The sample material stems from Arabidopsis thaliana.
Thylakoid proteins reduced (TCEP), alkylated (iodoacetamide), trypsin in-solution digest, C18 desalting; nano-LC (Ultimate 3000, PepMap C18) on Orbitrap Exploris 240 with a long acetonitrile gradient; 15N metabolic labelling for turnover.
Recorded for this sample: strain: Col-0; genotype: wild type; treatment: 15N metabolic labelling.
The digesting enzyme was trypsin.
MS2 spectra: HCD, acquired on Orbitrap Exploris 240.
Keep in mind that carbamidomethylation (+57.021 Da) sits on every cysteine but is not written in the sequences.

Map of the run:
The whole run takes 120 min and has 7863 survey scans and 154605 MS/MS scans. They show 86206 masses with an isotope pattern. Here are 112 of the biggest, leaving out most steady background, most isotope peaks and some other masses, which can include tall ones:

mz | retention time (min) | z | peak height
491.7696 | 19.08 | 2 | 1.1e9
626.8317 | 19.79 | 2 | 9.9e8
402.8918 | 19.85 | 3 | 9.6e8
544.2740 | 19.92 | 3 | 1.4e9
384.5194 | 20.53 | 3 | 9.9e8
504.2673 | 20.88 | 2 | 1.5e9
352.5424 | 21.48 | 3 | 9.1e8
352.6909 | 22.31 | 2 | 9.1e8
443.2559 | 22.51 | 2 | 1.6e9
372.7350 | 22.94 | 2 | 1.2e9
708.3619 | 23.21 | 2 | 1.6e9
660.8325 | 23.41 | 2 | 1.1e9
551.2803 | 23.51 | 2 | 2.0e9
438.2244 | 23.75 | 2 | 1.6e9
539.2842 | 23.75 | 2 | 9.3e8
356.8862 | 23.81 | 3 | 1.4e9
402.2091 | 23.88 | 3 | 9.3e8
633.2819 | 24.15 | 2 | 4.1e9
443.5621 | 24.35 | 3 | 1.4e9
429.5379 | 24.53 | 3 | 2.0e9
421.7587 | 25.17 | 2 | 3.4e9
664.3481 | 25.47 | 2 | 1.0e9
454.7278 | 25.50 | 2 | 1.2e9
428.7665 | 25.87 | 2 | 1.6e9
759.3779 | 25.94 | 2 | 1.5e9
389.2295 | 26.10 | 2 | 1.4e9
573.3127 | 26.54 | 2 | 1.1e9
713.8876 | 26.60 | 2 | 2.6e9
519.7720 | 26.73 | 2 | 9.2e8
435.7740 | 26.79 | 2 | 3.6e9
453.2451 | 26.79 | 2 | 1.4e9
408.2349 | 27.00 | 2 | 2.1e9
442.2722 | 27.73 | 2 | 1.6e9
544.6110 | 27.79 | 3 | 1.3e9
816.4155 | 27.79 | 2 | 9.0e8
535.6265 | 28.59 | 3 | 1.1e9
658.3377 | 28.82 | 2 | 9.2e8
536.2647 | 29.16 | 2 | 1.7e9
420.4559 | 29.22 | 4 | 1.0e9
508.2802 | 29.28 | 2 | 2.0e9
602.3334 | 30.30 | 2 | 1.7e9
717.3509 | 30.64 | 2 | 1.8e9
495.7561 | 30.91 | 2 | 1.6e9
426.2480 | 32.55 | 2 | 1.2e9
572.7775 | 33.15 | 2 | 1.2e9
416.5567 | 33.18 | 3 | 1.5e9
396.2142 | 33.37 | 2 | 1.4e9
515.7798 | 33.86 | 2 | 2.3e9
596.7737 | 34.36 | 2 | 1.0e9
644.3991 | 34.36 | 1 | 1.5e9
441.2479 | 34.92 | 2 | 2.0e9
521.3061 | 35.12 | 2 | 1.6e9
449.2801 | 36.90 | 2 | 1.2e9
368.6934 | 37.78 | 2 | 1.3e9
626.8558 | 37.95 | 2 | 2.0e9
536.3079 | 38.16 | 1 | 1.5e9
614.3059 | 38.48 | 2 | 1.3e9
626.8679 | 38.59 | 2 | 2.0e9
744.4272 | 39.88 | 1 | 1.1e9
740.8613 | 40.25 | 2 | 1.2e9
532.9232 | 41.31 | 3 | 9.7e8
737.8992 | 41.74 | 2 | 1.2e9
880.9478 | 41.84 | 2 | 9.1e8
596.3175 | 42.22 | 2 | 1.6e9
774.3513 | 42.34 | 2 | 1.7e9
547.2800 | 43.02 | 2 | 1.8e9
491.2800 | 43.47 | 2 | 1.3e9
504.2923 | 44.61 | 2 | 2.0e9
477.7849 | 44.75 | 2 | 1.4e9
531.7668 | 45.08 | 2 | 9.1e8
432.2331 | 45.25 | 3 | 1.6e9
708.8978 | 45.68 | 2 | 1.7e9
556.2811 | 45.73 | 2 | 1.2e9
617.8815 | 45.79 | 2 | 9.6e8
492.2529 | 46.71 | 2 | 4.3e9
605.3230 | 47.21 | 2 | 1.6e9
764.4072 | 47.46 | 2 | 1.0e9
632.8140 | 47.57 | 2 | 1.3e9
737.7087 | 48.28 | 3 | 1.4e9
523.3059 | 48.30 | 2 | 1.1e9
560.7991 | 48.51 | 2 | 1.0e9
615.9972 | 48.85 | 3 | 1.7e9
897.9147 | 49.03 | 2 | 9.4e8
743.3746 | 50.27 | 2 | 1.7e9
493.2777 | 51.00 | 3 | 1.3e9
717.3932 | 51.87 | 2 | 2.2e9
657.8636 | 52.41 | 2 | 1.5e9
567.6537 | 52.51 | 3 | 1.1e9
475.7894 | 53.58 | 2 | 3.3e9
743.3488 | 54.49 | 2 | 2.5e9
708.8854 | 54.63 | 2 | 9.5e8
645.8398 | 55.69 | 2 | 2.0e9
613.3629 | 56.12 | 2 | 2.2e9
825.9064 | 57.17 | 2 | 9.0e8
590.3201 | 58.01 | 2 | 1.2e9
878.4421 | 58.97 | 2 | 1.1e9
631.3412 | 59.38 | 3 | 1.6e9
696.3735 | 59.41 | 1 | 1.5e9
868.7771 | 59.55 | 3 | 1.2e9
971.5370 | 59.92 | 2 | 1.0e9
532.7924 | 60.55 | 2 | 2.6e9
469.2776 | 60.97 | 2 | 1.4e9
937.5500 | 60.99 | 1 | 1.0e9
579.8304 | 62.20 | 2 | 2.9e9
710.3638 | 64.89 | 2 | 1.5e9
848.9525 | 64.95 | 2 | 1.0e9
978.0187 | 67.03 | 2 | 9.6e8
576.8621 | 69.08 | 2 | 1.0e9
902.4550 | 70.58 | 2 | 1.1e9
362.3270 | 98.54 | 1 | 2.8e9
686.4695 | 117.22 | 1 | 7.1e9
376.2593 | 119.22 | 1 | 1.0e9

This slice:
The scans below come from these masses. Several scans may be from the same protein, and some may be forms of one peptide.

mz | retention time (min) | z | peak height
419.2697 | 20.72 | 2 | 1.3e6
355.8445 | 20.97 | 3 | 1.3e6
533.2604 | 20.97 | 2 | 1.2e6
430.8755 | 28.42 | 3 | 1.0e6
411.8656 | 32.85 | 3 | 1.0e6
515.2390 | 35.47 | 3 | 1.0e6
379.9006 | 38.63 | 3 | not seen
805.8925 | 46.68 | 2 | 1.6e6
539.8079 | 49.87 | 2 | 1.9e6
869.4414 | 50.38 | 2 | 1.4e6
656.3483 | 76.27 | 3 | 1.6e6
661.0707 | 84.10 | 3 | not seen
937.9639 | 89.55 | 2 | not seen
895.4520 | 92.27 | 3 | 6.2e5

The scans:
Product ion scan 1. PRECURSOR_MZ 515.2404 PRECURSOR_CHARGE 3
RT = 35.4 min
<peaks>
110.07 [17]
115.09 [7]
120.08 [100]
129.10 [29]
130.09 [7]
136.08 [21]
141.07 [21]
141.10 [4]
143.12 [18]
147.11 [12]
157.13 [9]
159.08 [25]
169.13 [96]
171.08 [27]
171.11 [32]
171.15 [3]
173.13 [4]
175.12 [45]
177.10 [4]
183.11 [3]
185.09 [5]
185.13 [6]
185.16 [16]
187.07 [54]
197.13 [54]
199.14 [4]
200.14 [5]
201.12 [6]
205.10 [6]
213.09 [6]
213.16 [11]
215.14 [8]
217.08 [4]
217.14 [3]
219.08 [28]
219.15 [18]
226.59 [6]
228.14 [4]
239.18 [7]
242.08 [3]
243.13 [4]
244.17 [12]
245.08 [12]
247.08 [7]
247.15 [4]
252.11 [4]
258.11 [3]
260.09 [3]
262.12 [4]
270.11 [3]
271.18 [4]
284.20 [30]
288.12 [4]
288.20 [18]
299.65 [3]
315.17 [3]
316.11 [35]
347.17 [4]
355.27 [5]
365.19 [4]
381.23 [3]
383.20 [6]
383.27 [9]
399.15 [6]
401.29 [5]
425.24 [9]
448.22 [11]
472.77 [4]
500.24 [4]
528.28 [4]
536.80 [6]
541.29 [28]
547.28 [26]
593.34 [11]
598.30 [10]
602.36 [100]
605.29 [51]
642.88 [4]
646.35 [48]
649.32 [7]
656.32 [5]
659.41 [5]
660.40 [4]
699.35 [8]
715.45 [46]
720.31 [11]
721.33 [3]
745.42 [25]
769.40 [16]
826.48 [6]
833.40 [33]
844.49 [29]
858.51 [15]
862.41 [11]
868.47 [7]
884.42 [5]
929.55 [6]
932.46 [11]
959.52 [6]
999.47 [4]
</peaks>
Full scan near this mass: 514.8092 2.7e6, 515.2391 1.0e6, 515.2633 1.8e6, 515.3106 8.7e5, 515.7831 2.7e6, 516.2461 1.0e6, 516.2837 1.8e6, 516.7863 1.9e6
Sequence: DMALNHYTPYYR
Estimated probability: 0.90
Runners-up: none found
Source protein: Cytochrome P450 83A1 (CYP83A1, P48421)
Interpreted peaks: imm(H) (110.07) | imm(Y) (136.08) | y1 (175.12) | a2 (219.08) | b2 (247.08) | y4 2+ (299.65) | y7 2+ (500.24) | y4 (598.30) | y9-NH3 2+ (605.29) | y10 2+ (649.32) | y5 (699.35) | y6 (862.41) | y7 (999.47)

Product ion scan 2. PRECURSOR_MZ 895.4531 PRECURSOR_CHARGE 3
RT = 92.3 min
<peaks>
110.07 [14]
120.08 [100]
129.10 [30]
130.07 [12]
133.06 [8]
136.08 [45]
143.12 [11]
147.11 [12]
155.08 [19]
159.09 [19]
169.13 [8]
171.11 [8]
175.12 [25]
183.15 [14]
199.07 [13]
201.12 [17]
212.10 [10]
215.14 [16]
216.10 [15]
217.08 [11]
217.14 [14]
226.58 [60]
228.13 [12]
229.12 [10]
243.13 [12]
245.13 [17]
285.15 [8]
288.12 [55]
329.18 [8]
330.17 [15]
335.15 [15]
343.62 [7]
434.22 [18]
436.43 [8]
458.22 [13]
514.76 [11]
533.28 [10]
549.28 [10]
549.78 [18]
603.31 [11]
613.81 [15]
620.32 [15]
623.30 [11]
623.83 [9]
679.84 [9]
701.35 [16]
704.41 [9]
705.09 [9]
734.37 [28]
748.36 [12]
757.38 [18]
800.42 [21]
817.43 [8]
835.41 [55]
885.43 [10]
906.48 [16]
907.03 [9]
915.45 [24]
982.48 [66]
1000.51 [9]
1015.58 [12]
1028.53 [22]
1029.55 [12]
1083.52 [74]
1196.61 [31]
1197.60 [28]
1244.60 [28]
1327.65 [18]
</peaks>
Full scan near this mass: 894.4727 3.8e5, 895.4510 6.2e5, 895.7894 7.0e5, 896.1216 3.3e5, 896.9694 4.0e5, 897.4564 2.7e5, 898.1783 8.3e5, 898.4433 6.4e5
Sequence: AADKSEVVDISELMLTFTNSVVCR
Estimated probability: 0.99
Runners-up: none found
Source protein: Cytochrome P450 83A1 (CYP83A1, P48421)
Interpreted peaks: imm(F) (120.08) | y1 (175.12) | SE-H2O internal (199.07) | IS internal (201.12) | LT internal (215.14) | TN internal (216.10) | SE internal (217.08) | LM-CO internal (217.14) | EV internal (229.12) | EL internal (243.13) | LM internal (245.13) | ISE internal (330.17) | y2 (335.15) | y3 (434.22) | b9 2+ (458.22) | b10 2+ (514.76) | y4 (533.28) | b11-H2O 2+ (549.28) | b12-H2O 2+ (613.81) | y5 (620.32) | b7 (701.35) | y6 (734.37) | b8 (800.42) | y7 (835.41) | b9 (915.45) | y8 (982.48) | b10 (1028.53) | y9 (1083.52) | y10 (1196.61) | b12 (1244.60) | y11 (1327.65)

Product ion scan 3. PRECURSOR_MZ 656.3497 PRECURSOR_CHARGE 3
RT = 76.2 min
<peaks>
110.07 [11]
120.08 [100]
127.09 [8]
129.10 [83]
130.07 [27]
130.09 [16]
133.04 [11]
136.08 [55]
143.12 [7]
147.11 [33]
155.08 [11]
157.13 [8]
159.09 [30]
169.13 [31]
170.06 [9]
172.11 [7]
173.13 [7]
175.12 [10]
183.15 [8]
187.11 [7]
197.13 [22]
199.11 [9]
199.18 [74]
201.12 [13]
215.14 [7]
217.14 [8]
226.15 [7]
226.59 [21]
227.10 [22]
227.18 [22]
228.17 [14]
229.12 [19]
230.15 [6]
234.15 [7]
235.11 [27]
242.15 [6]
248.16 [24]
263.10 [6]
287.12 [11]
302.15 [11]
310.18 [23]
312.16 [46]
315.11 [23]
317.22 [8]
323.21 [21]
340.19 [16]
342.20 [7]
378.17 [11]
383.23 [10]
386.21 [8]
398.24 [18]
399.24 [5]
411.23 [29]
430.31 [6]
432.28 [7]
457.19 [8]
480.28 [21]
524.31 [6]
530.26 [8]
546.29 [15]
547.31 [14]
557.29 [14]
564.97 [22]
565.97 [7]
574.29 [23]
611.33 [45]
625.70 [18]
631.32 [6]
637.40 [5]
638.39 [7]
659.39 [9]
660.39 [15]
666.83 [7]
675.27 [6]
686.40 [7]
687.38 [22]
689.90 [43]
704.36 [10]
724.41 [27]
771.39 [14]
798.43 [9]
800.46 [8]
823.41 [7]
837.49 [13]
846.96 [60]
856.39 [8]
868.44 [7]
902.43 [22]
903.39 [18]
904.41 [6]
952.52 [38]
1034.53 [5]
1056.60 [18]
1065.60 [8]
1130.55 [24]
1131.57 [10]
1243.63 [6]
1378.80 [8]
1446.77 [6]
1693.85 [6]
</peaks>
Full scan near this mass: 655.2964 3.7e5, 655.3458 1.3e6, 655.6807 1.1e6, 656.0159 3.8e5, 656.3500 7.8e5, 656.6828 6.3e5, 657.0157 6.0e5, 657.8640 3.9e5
Sequence: VKPETESMIDLLMGIYK
Estimated probability: 0.99
Runners-up: none found
Source protein: Cytochrome P450 83A1 (CYP83A1, P48421)
Interpreted peaks: y1-H2O (129.10) | y1-NH3 (130.09) | imm(Y) (136.08) | y1 (147.11) | b2 (228.17) | LMG internal (302.15) | y2 (310.18) | IDL internal (342.20) | PETE internal (457.19) | y4 (480.28) | y5 (611.33) | y6 (724.41) | b7 (771.39) | y7 (837.49) | b8 (902.43) | y8 (952.52) | y9 (1065.60) | b10 (1130.55) | b11 (1243.63)

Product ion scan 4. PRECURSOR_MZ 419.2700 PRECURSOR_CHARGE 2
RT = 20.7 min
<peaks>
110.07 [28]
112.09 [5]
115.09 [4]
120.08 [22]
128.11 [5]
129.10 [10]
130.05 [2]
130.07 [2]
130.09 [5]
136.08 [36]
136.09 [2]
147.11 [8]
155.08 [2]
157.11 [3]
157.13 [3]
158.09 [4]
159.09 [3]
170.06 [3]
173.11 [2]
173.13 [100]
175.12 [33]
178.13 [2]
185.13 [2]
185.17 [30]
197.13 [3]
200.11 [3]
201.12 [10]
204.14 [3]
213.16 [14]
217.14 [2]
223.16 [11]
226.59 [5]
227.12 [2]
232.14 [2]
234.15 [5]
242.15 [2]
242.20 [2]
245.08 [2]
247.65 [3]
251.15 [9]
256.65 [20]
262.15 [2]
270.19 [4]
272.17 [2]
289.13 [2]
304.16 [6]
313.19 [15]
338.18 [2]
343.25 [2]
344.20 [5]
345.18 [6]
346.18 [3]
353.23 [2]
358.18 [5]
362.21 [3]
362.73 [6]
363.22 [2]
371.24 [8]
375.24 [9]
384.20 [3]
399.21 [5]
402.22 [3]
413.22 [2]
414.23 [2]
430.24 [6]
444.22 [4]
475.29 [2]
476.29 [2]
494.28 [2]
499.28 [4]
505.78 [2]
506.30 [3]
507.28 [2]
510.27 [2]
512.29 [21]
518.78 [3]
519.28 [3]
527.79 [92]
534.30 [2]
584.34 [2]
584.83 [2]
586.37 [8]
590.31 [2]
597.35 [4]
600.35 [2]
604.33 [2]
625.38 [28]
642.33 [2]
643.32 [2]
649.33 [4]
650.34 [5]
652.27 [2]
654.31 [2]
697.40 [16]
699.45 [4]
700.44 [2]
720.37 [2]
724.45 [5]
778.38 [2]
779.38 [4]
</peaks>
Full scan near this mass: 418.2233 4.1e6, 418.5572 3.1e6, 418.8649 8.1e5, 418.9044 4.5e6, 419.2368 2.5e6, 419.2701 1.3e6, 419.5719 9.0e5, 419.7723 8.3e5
Sequence: LVLHSLR
Estimated probability: 0.95
Runners-up: none found
Source protein: ER membrane protein complex subunit 8/9 homolog (EMB2731, Q9FG71)
Interpreted peaks: imm(H) (110.07) | imm(R-NH3) (112.09) | y1-H2O (157.11) | y1-NH3 (158.09) | y1 (175.12) | a2 (185.17) | b2 (213.16) | y4-H2O 2+ (247.65) | y4 2+ (256.65) | y2-H2O (270.19) | y5 2+ (313.19) | LHS internal (338.18) | y6 2+ (362.73) | y3 (375.24) | y4 (512.29) | y5 (625.38) | y6 (724.45)

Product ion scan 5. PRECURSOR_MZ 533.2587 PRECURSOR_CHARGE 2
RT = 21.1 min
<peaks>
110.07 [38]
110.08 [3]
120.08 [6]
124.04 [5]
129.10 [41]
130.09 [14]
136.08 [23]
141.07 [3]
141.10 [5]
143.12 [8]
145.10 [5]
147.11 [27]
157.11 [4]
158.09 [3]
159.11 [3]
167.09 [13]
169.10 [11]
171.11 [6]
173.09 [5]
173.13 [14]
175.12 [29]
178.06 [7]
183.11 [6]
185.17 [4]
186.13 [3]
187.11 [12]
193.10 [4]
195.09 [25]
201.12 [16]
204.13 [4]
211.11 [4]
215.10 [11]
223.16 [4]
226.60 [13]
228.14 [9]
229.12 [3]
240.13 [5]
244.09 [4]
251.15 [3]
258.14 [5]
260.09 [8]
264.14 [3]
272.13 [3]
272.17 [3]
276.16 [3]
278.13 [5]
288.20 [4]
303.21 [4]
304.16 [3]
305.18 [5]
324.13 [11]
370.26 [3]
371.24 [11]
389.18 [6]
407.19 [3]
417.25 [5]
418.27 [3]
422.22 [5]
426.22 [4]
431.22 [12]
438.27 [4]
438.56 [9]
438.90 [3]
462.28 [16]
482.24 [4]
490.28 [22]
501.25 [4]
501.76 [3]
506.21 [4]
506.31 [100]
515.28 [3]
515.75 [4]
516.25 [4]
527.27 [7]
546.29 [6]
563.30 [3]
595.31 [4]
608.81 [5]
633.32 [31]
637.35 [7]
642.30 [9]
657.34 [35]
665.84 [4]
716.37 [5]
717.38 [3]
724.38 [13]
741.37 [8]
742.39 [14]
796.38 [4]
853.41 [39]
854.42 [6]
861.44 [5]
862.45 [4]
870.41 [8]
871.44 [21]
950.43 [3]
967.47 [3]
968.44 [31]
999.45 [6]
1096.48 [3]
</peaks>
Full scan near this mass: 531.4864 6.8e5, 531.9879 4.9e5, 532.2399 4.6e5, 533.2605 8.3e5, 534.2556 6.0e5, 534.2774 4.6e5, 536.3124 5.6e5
Sequence: GHEFISYGR
Estimated probability: 0.98
Runners-up: none found
Source protein: Cytochrome P450 83A1 (CYP83A1, P48421)
Interpreted peaks: imm(H) (110.07) | imm(F) (120.08) | imm(Y) (136.08) | y1-H2O (157.11) | y1-NH3 (158.09) | a2 (167.09) | y1 (175.12) | b2 (195.09) | b3 (324.13) | y4 (482.24) | y6-H2O (724.38) | y6 (742.39) | y7 (871.44)

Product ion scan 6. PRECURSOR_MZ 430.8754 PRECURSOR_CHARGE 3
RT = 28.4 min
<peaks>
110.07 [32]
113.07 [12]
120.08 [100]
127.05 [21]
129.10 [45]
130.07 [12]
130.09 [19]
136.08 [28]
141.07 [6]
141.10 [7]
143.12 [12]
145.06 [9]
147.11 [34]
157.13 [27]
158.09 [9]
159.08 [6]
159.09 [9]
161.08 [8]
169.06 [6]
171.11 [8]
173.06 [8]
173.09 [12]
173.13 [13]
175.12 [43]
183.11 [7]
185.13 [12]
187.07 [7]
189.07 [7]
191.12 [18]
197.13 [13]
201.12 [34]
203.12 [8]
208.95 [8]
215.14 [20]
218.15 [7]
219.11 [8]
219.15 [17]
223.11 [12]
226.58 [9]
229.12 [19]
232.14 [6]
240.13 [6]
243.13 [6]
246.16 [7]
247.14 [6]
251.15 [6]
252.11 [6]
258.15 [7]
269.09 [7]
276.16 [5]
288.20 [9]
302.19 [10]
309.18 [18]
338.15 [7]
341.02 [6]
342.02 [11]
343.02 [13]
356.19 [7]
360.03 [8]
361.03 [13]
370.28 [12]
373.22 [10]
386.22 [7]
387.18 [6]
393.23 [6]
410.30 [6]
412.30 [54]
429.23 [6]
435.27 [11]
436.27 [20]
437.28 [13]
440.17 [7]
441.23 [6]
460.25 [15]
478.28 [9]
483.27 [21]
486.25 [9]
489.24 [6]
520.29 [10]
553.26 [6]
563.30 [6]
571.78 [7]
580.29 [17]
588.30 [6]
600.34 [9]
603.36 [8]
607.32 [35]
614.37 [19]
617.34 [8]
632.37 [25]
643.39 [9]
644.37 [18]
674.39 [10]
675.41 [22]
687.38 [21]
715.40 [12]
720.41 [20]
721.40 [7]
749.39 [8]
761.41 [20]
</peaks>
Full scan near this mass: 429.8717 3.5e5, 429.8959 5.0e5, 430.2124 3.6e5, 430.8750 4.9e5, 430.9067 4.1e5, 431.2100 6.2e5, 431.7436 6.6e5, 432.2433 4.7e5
Sequence: MGMNHLFSPTR
Estimated probability: 0.99
Runners-up: none found
Source protein: Cytochrome P450 83A1 (CYP83A1, P48421)
Interpreted peaks: imm(H) (110.07) | imm(F) (120.08) | y1-NH3 (158.09) | a2 (161.08) | y1 (175.12) | b2 (189.07) | y3-NH3 (356.19) | y3 (373.22) | y7 2+ (429.23) | GMNH internal (440.17) | y4 (460.25) | y8 2+ (486.25) | y10-NH3 2+ (571.78) | y10 2+ (580.29) | y5 (607.32) | y6 (720.41)

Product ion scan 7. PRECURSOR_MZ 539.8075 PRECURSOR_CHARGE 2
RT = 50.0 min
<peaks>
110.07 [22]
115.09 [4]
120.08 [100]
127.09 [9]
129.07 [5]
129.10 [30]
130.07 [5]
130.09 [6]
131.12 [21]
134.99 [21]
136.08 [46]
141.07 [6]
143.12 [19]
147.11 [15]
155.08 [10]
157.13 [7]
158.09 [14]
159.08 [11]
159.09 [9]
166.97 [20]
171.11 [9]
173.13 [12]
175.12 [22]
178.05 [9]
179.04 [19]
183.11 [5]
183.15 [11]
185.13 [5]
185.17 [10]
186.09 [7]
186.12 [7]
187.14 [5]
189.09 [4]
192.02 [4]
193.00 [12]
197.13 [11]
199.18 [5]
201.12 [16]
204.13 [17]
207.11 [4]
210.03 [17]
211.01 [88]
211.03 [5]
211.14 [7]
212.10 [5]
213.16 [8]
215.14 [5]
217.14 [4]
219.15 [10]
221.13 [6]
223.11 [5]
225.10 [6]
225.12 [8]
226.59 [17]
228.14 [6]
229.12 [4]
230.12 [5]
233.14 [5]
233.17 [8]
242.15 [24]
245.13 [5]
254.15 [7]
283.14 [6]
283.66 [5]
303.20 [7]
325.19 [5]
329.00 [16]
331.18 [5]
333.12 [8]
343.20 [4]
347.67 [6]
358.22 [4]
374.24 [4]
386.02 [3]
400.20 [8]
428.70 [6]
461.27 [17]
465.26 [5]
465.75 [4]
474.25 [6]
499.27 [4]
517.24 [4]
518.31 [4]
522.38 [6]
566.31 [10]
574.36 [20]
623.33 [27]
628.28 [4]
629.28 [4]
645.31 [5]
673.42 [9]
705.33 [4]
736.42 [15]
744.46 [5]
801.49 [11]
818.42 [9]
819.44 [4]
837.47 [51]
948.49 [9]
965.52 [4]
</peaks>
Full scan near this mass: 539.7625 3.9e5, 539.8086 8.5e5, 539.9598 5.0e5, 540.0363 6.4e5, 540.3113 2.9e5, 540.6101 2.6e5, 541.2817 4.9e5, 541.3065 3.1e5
Sequence: IQTLGPFFR
Estimated probability: 0.99
Runners-up: none found
Source protein: DNA polymerase kappa (AN1_LOCUS4116, A0A654EII6)
Interpreted peaks: imm(F) (120.08) | y1-NH3 (158.09) | y1 (175.12) | b2-NH3 (225.12) | b2 (242.15) | y4 2+ (283.66) | b3-H2O (325.19) | b3 (343.20) | y4 (566.31) | y5 (623.33) | y6 (736.42) | y7 (837.47) | y8-NH3 (948.49) | y8 (965.52)
Probable second peptide in the scan: NAM[Oxidation]LAGAATGAVLSAVGK (3+), giving y1 (147.11) | b2 (186.09) | y2 (204.13) | y3 (303.20) | b3 (333.12) | y4 (374.24) | y5 (461.27) | b5 (517.24) | y8 (744.46) | y9 (801.49)

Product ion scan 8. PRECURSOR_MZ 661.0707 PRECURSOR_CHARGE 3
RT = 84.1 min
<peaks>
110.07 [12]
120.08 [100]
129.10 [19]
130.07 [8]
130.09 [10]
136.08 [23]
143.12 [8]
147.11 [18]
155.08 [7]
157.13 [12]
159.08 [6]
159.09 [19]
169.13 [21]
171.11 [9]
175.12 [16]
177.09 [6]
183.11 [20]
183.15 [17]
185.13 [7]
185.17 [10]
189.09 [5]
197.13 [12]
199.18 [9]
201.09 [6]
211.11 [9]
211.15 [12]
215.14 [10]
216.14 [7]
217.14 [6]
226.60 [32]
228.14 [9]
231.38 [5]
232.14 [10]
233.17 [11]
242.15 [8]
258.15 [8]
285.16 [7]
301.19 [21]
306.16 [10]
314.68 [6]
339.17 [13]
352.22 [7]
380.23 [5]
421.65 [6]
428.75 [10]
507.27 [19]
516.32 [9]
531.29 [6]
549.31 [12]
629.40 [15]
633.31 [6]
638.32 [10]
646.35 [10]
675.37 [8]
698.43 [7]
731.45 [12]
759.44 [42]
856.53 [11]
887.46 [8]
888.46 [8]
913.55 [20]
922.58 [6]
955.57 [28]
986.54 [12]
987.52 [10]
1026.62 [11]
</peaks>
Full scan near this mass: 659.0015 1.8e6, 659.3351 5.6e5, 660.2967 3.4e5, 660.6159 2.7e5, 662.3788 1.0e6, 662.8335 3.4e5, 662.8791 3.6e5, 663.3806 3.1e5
Sequence: LPPGPSPLPVIGNLLQLQK
Estimated probability: 0.98
Runners-up: none found
Source protein: Cytochrome P450 83A1 (CYP83A1, P48421)
Interpreted peaks: y1-H2O (129.10) | y1-NH3 (130.09) | y1 (147.11) | a2 (183.15) | b2 (211.15) | y2-NH3 (258.15) | IGN internal (285.16) | PGPS internal (339.17) | y4 (516.32) | b6-H2O (531.29) | b6 (549.31) | y5 (629.40) | b7 (646.35) | a8 (731.45) | b8 (759.44) | y7 (856.53) | y8 (913.55) | b10 (955.57) | y9 (1026.62)

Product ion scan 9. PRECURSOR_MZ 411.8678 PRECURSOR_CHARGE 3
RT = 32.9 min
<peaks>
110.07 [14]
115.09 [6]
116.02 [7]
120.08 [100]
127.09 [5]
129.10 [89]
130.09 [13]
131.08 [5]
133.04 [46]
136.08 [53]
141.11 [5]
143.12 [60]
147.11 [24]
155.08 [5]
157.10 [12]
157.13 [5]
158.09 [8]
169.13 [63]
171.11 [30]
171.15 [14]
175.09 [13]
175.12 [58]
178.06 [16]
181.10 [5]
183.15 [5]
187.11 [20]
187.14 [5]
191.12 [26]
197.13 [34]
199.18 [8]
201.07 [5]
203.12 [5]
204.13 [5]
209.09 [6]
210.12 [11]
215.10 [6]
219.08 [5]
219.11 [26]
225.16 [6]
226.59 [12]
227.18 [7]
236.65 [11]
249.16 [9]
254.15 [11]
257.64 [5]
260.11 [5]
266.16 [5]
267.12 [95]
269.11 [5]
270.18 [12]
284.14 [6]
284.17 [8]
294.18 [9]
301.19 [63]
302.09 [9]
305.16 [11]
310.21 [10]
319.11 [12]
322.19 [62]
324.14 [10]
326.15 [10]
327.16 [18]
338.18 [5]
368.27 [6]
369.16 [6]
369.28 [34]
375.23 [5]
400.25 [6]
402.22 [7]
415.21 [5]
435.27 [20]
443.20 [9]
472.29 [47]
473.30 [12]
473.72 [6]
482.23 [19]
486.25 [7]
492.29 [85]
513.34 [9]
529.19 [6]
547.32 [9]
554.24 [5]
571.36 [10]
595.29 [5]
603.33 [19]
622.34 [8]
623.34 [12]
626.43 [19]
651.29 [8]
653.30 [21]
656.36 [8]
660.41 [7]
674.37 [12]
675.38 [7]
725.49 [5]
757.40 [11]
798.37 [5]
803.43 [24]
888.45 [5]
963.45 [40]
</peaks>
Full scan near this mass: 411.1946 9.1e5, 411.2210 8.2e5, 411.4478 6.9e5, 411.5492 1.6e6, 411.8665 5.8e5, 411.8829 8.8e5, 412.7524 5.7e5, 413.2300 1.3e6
Sequence: MDVMTGLAMHK
Estimated probability: 0.90
Runners-up: none found
Source protein: Cytochrome P450 83A1 (CYP83A1, P48421) (or a close relative)
Interpreted peaks: imm(H) (110.07) | y1-H2O (129.10) | y1-NH3 (130.09) | y1 (147.11) | a2 (219.08) | y2-H2O (266.16) | y2 (284.17) | y3 (415.21) | y4 (486.25) | y6 (656.36) | y7 (757.40) | y8 (888.45)

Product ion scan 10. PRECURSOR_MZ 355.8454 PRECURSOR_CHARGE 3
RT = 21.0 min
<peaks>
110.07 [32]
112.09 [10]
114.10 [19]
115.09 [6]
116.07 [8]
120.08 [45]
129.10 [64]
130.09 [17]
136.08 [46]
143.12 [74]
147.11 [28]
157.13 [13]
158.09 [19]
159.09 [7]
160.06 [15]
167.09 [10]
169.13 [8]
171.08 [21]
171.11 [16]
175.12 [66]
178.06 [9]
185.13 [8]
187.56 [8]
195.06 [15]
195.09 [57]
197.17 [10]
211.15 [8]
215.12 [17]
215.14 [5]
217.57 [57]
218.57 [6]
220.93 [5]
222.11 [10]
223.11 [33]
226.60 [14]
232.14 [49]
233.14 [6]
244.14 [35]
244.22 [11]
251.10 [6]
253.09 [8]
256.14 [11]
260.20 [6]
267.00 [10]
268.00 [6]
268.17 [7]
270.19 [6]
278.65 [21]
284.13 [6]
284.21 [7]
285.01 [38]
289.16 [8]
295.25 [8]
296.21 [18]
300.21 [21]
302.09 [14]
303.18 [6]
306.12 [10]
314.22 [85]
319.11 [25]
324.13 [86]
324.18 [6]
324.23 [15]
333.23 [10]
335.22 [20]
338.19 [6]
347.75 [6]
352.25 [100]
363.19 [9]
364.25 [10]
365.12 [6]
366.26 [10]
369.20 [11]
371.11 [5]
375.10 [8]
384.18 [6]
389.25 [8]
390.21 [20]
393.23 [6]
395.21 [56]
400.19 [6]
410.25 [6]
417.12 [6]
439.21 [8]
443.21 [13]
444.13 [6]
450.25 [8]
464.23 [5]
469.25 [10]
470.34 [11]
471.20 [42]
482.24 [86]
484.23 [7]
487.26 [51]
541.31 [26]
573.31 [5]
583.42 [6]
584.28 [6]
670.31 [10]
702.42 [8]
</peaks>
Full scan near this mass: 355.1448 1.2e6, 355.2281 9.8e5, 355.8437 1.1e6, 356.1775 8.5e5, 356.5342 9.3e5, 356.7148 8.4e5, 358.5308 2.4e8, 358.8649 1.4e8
Same neutral mass as scan 5, in a different charge state and at about the same time. Recurring here: that scan's b2, b3, y1 and y4.
Sequence: GHEFISYGR
Estimated probability: 0.99
Runners-up: none found
Source protein: Cytochrome P450 83A1 (CYP83A1, P48421)
Interpreted peaks: imm(H) (110.07) | imm(R-NH3) (112.09) | imm(F) (120.08) | imm(Y) (136.08) | y1-NH3 (158.09) | a2 (167.09) | y1 (175.12) | b2 (195.09) | y2-NH3 (215.12) | y2 (232.14) | b3-H2O (306.12) | b3 (324.13) | y6-NH3 2+ (363.19) | y3 (395.21) | a4 (443.21) | y4-H2O (464.23) | b4 (471.20) | y4 (482.24) | b5 (584.28)

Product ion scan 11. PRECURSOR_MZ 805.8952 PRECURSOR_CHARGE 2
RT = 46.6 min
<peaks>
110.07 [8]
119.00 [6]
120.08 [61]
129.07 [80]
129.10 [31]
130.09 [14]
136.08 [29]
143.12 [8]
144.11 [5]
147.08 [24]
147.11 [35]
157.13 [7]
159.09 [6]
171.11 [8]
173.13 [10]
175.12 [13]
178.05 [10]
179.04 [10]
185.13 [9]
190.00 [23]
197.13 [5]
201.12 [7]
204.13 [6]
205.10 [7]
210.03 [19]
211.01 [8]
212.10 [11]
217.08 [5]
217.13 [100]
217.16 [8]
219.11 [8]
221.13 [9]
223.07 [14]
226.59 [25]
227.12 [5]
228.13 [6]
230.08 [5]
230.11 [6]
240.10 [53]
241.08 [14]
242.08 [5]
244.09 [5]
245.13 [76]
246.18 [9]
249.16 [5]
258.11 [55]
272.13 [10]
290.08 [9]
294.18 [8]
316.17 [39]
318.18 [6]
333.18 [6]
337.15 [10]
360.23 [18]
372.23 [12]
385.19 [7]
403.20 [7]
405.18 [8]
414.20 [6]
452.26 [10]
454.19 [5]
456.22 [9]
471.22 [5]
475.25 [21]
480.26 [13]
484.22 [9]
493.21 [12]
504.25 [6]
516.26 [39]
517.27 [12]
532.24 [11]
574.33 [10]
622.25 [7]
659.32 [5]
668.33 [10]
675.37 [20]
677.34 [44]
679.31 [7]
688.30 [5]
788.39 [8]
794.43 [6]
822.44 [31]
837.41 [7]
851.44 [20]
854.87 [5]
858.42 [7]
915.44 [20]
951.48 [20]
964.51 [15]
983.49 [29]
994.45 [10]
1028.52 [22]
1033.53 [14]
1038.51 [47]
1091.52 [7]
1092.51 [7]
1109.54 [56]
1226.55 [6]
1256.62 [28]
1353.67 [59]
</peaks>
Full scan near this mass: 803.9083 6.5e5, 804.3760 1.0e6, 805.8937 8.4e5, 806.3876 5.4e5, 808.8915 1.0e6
Sequence: EQPFASEFTVDNVK
Estimated probability: 0.99
Runners-up: none found
Source protein: Cytochrome P450 83A1 (CYP83A1, P48421)
Interpreted peaks: imm(F) (120.08) | y1-H2O (129.10) | y1-NH3 (130.09) | y1 (147.11) | a2 (230.11) | b2-H2O (240.10) | b2-NH3 (241.08) | y2 (246.18) | b2 (258.11) | PFA internal (316.17) | b3-H2O (337.15) | y3 (360.23) | y4 (475.25) | b4-H2O (484.22) | PFASE internal (532.24) | y5 (574.33) | y12-H2O 2+ (668.33) | y6 (675.37) | y12 2+ (677.34) | PFASEF internal (679.31) | y7 (822.44) | y8 (951.48) | y9 (1038.51) | y10 (1109.54) | y11 (1256.62) | y12 (1353.67)
Probable second peptide in the scan: GLDQGILGGEGVPPM[Oxidation]R (2+), giving b2 (171.11) | y1 (175.12) | b4 (414.20) | b5 (471.22) | y4 (516.26) | y8 (858.42) | y9 (915.44) | y10 (1028.52)

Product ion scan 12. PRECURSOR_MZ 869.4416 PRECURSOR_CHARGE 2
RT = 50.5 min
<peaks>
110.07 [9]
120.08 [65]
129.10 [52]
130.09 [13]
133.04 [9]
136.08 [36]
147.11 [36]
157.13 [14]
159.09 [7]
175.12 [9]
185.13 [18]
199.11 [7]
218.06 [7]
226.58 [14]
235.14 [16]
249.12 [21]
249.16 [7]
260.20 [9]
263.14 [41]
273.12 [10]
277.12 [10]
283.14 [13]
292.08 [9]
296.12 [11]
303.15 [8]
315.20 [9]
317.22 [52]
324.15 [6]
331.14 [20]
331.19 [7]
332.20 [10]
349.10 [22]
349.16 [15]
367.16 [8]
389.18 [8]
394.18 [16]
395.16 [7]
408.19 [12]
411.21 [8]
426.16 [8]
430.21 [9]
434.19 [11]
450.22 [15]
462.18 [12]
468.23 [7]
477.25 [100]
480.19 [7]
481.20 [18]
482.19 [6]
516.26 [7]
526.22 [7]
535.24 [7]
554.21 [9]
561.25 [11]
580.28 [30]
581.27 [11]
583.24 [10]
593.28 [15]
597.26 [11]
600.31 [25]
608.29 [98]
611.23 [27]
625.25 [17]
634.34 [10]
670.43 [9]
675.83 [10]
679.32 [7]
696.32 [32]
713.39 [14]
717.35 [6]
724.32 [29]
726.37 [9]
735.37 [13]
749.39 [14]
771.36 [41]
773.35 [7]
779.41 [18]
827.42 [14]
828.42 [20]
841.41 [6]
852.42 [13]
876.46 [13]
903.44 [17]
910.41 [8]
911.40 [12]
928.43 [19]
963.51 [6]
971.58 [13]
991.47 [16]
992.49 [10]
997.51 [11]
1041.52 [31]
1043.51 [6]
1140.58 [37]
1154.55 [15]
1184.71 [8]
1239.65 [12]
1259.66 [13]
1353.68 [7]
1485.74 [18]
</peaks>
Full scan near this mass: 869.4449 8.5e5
Sequence: EPSANVVLSDYISSEK
Estimated probability: 0.90
Runners-up: none found
Source protein: ER membrane protein complex subunit 8/9 homolog (EMB2731, Q9FG71)
Interpreted peaks: y1-H2O (129.10) | y1-NH3 (130.09) | imm(Y) (136.08) | y1 (147.11) | a2 (199.11) | b3-H2O (296.12) | b4-H2O (367.16) | y4 (450.22) | b5-H2O (481.20) | b5-NH3 (482.19) | b6-H2O (580.28) | y6 (726.37) | y7 (841.41) | y8-H2O (910.41) | y8-NH3 (911.40) | y8 (928.43) | y9 (1041.52) | y10 (1140.58) | y11 (1239.65) | y12 (1353.68)

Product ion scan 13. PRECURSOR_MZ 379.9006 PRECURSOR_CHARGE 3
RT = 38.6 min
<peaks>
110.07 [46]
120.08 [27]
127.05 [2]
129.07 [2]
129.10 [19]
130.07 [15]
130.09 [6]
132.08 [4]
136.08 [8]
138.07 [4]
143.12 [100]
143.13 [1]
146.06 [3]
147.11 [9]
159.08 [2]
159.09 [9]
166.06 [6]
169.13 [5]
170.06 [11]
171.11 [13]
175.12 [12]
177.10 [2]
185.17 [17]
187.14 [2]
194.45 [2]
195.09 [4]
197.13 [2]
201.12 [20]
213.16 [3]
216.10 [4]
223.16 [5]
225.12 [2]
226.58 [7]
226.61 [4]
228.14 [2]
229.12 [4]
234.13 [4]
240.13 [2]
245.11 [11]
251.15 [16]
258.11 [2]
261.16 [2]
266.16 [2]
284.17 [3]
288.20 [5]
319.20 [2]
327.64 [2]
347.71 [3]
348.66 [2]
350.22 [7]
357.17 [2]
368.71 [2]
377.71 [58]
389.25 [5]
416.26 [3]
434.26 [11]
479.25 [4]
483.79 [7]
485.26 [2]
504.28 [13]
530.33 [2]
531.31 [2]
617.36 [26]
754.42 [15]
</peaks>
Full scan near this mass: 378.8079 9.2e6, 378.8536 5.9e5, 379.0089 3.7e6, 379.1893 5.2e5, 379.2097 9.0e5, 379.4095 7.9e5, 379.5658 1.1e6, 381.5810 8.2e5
Sequence: GLVLHLDTIR at M+1
Estimated probability: 0.99
Runners-up: none found
Source protein: DNA polymerase kappa (AN1_LOCUS4116, A0A654EII6)
Interpreted peaks: imm(H) (110.07) | a2 (143.12) | b2 (171.11) | y1 (175.12) | LV-CO internal (185.17) | LD-CO internal (201.12) | LV internal (213.16) | LH-CO internal (223.16) | LD internal (229.12) | LH internal (251.15) | y2 (288.20) | VLH internal (350.22) | y6-H2O 2+ (368.71) | y6 2+ (377.71) | y3 (389.25) | y7 2+ (434.26) | y8 2+ (483.79) | y4 (504.28) | y5 (617.36) | y6 (754.42)

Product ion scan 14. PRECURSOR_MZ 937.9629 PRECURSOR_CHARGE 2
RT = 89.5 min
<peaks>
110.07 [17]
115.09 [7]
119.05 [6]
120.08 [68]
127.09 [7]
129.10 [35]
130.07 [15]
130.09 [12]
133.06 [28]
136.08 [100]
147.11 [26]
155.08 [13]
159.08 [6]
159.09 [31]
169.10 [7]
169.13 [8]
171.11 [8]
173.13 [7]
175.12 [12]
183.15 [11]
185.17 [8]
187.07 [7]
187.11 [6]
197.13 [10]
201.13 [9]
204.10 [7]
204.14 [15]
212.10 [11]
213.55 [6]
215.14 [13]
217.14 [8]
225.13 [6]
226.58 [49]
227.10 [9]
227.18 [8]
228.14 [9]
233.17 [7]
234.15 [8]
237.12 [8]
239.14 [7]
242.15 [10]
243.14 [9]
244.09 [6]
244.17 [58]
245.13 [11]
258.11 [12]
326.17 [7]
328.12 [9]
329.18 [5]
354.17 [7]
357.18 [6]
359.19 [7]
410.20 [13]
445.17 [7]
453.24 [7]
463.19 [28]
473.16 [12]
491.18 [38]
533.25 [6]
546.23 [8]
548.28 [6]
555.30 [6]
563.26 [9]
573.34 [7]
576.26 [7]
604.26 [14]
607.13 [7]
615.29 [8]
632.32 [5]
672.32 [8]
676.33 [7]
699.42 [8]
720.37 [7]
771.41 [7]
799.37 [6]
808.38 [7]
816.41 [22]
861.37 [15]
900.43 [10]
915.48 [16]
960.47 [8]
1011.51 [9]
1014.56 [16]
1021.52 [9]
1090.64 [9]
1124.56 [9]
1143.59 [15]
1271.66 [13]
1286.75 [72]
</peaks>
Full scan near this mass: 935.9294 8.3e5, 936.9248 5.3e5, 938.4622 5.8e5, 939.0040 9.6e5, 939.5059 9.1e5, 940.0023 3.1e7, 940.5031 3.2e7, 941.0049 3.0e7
Sequence: [Gln->pyro-Glu]-QDTYIQEVVNETLDPK
Estimated probability: 0.99
Runners-up: none found
Source protein: Cytochrome P450 83A1 (CYP83A1, P48421)
Interpreted peaks: y1-H2O (129.10) | y1-NH3 (130.09) | imm(Y) (136.08) | y1 (147.11) | y2 (244.17) | LDP internal (326.17) | b3 (328.12) | QEV internal (357.18) | y3 (359.19) | a4 (463.19) | b4-H2O (473.16) | b4 (491.18) | y5 (573.34) | a5 (576.26) | b5 (604.26) | y7 (816.41) | b7 (861.37) | y8 (915.48) | y9 (1014.56) | y10 (1143.59) | y11 (1271.66)

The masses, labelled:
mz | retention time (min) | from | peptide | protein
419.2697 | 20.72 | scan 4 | LVLHSLR | EMB2731
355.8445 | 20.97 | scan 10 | GHEFISYGR | CYP83A1
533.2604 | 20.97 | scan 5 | GHEFISYGR | CYP83A1
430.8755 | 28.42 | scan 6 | MGMNHLFSPTR | CYP83A1
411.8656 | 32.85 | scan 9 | MDVMTGLAMHK | CYP83A1 (or a close relative)
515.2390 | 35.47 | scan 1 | DMALNHYTPYYR | CYP83A1
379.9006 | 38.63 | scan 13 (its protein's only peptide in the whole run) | GLVLHLDTIR at M+1 | DNA polymerase kappa (A0A654EII6) (rests on one peptide)
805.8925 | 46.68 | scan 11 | EQPFASEFTVDNVK | CYP83A1
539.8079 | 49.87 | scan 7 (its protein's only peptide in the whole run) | IQTLGPFFR | DNA polymerase kappa (A0A654EII6) (rests on one peptide)
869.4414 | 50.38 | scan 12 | EPSANVVLSDYISSEK | EMB2731
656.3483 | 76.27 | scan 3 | VKPETESMIDLLMGIYK | CYP83A1
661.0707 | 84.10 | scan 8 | LPPGPSPLPVIGNLLQLQK | CYP83A1
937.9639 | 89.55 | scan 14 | [Gln->pyro-Glu]-QDTYIQEVVNETLDPK | CYP83A1
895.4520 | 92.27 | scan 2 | AADKSEVVDISELMLTFTNSVVCR | CYP83A1

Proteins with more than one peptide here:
- Scans 1, 2, 3, 5, 6, 8, 9, 10, 11 and 14: 9 peptides of Cytochrome P450 83A1 (CYP83A1, P48421). These scans cover residues 30-48, 103-111, 113-124, 129-139, 161-184, 244-259, 261-291 and 478-488 of its 502 residues. 1 of the peptides could also come from a close relative.
- Scans 4 and 12: 2 peptides of ER membrane protein complex subunit 8/9 homolog (EMB2731, Q9FG71). These scans cover residues 21-27 and 168-183 of its 208 residues.
- Scans 7 and 13: 2 peptides of DNA polymerase kappa (AN1_LOCUS4116, A0A654EII6). These scans cover residues 695-703 and 729-738 of its 844 residues.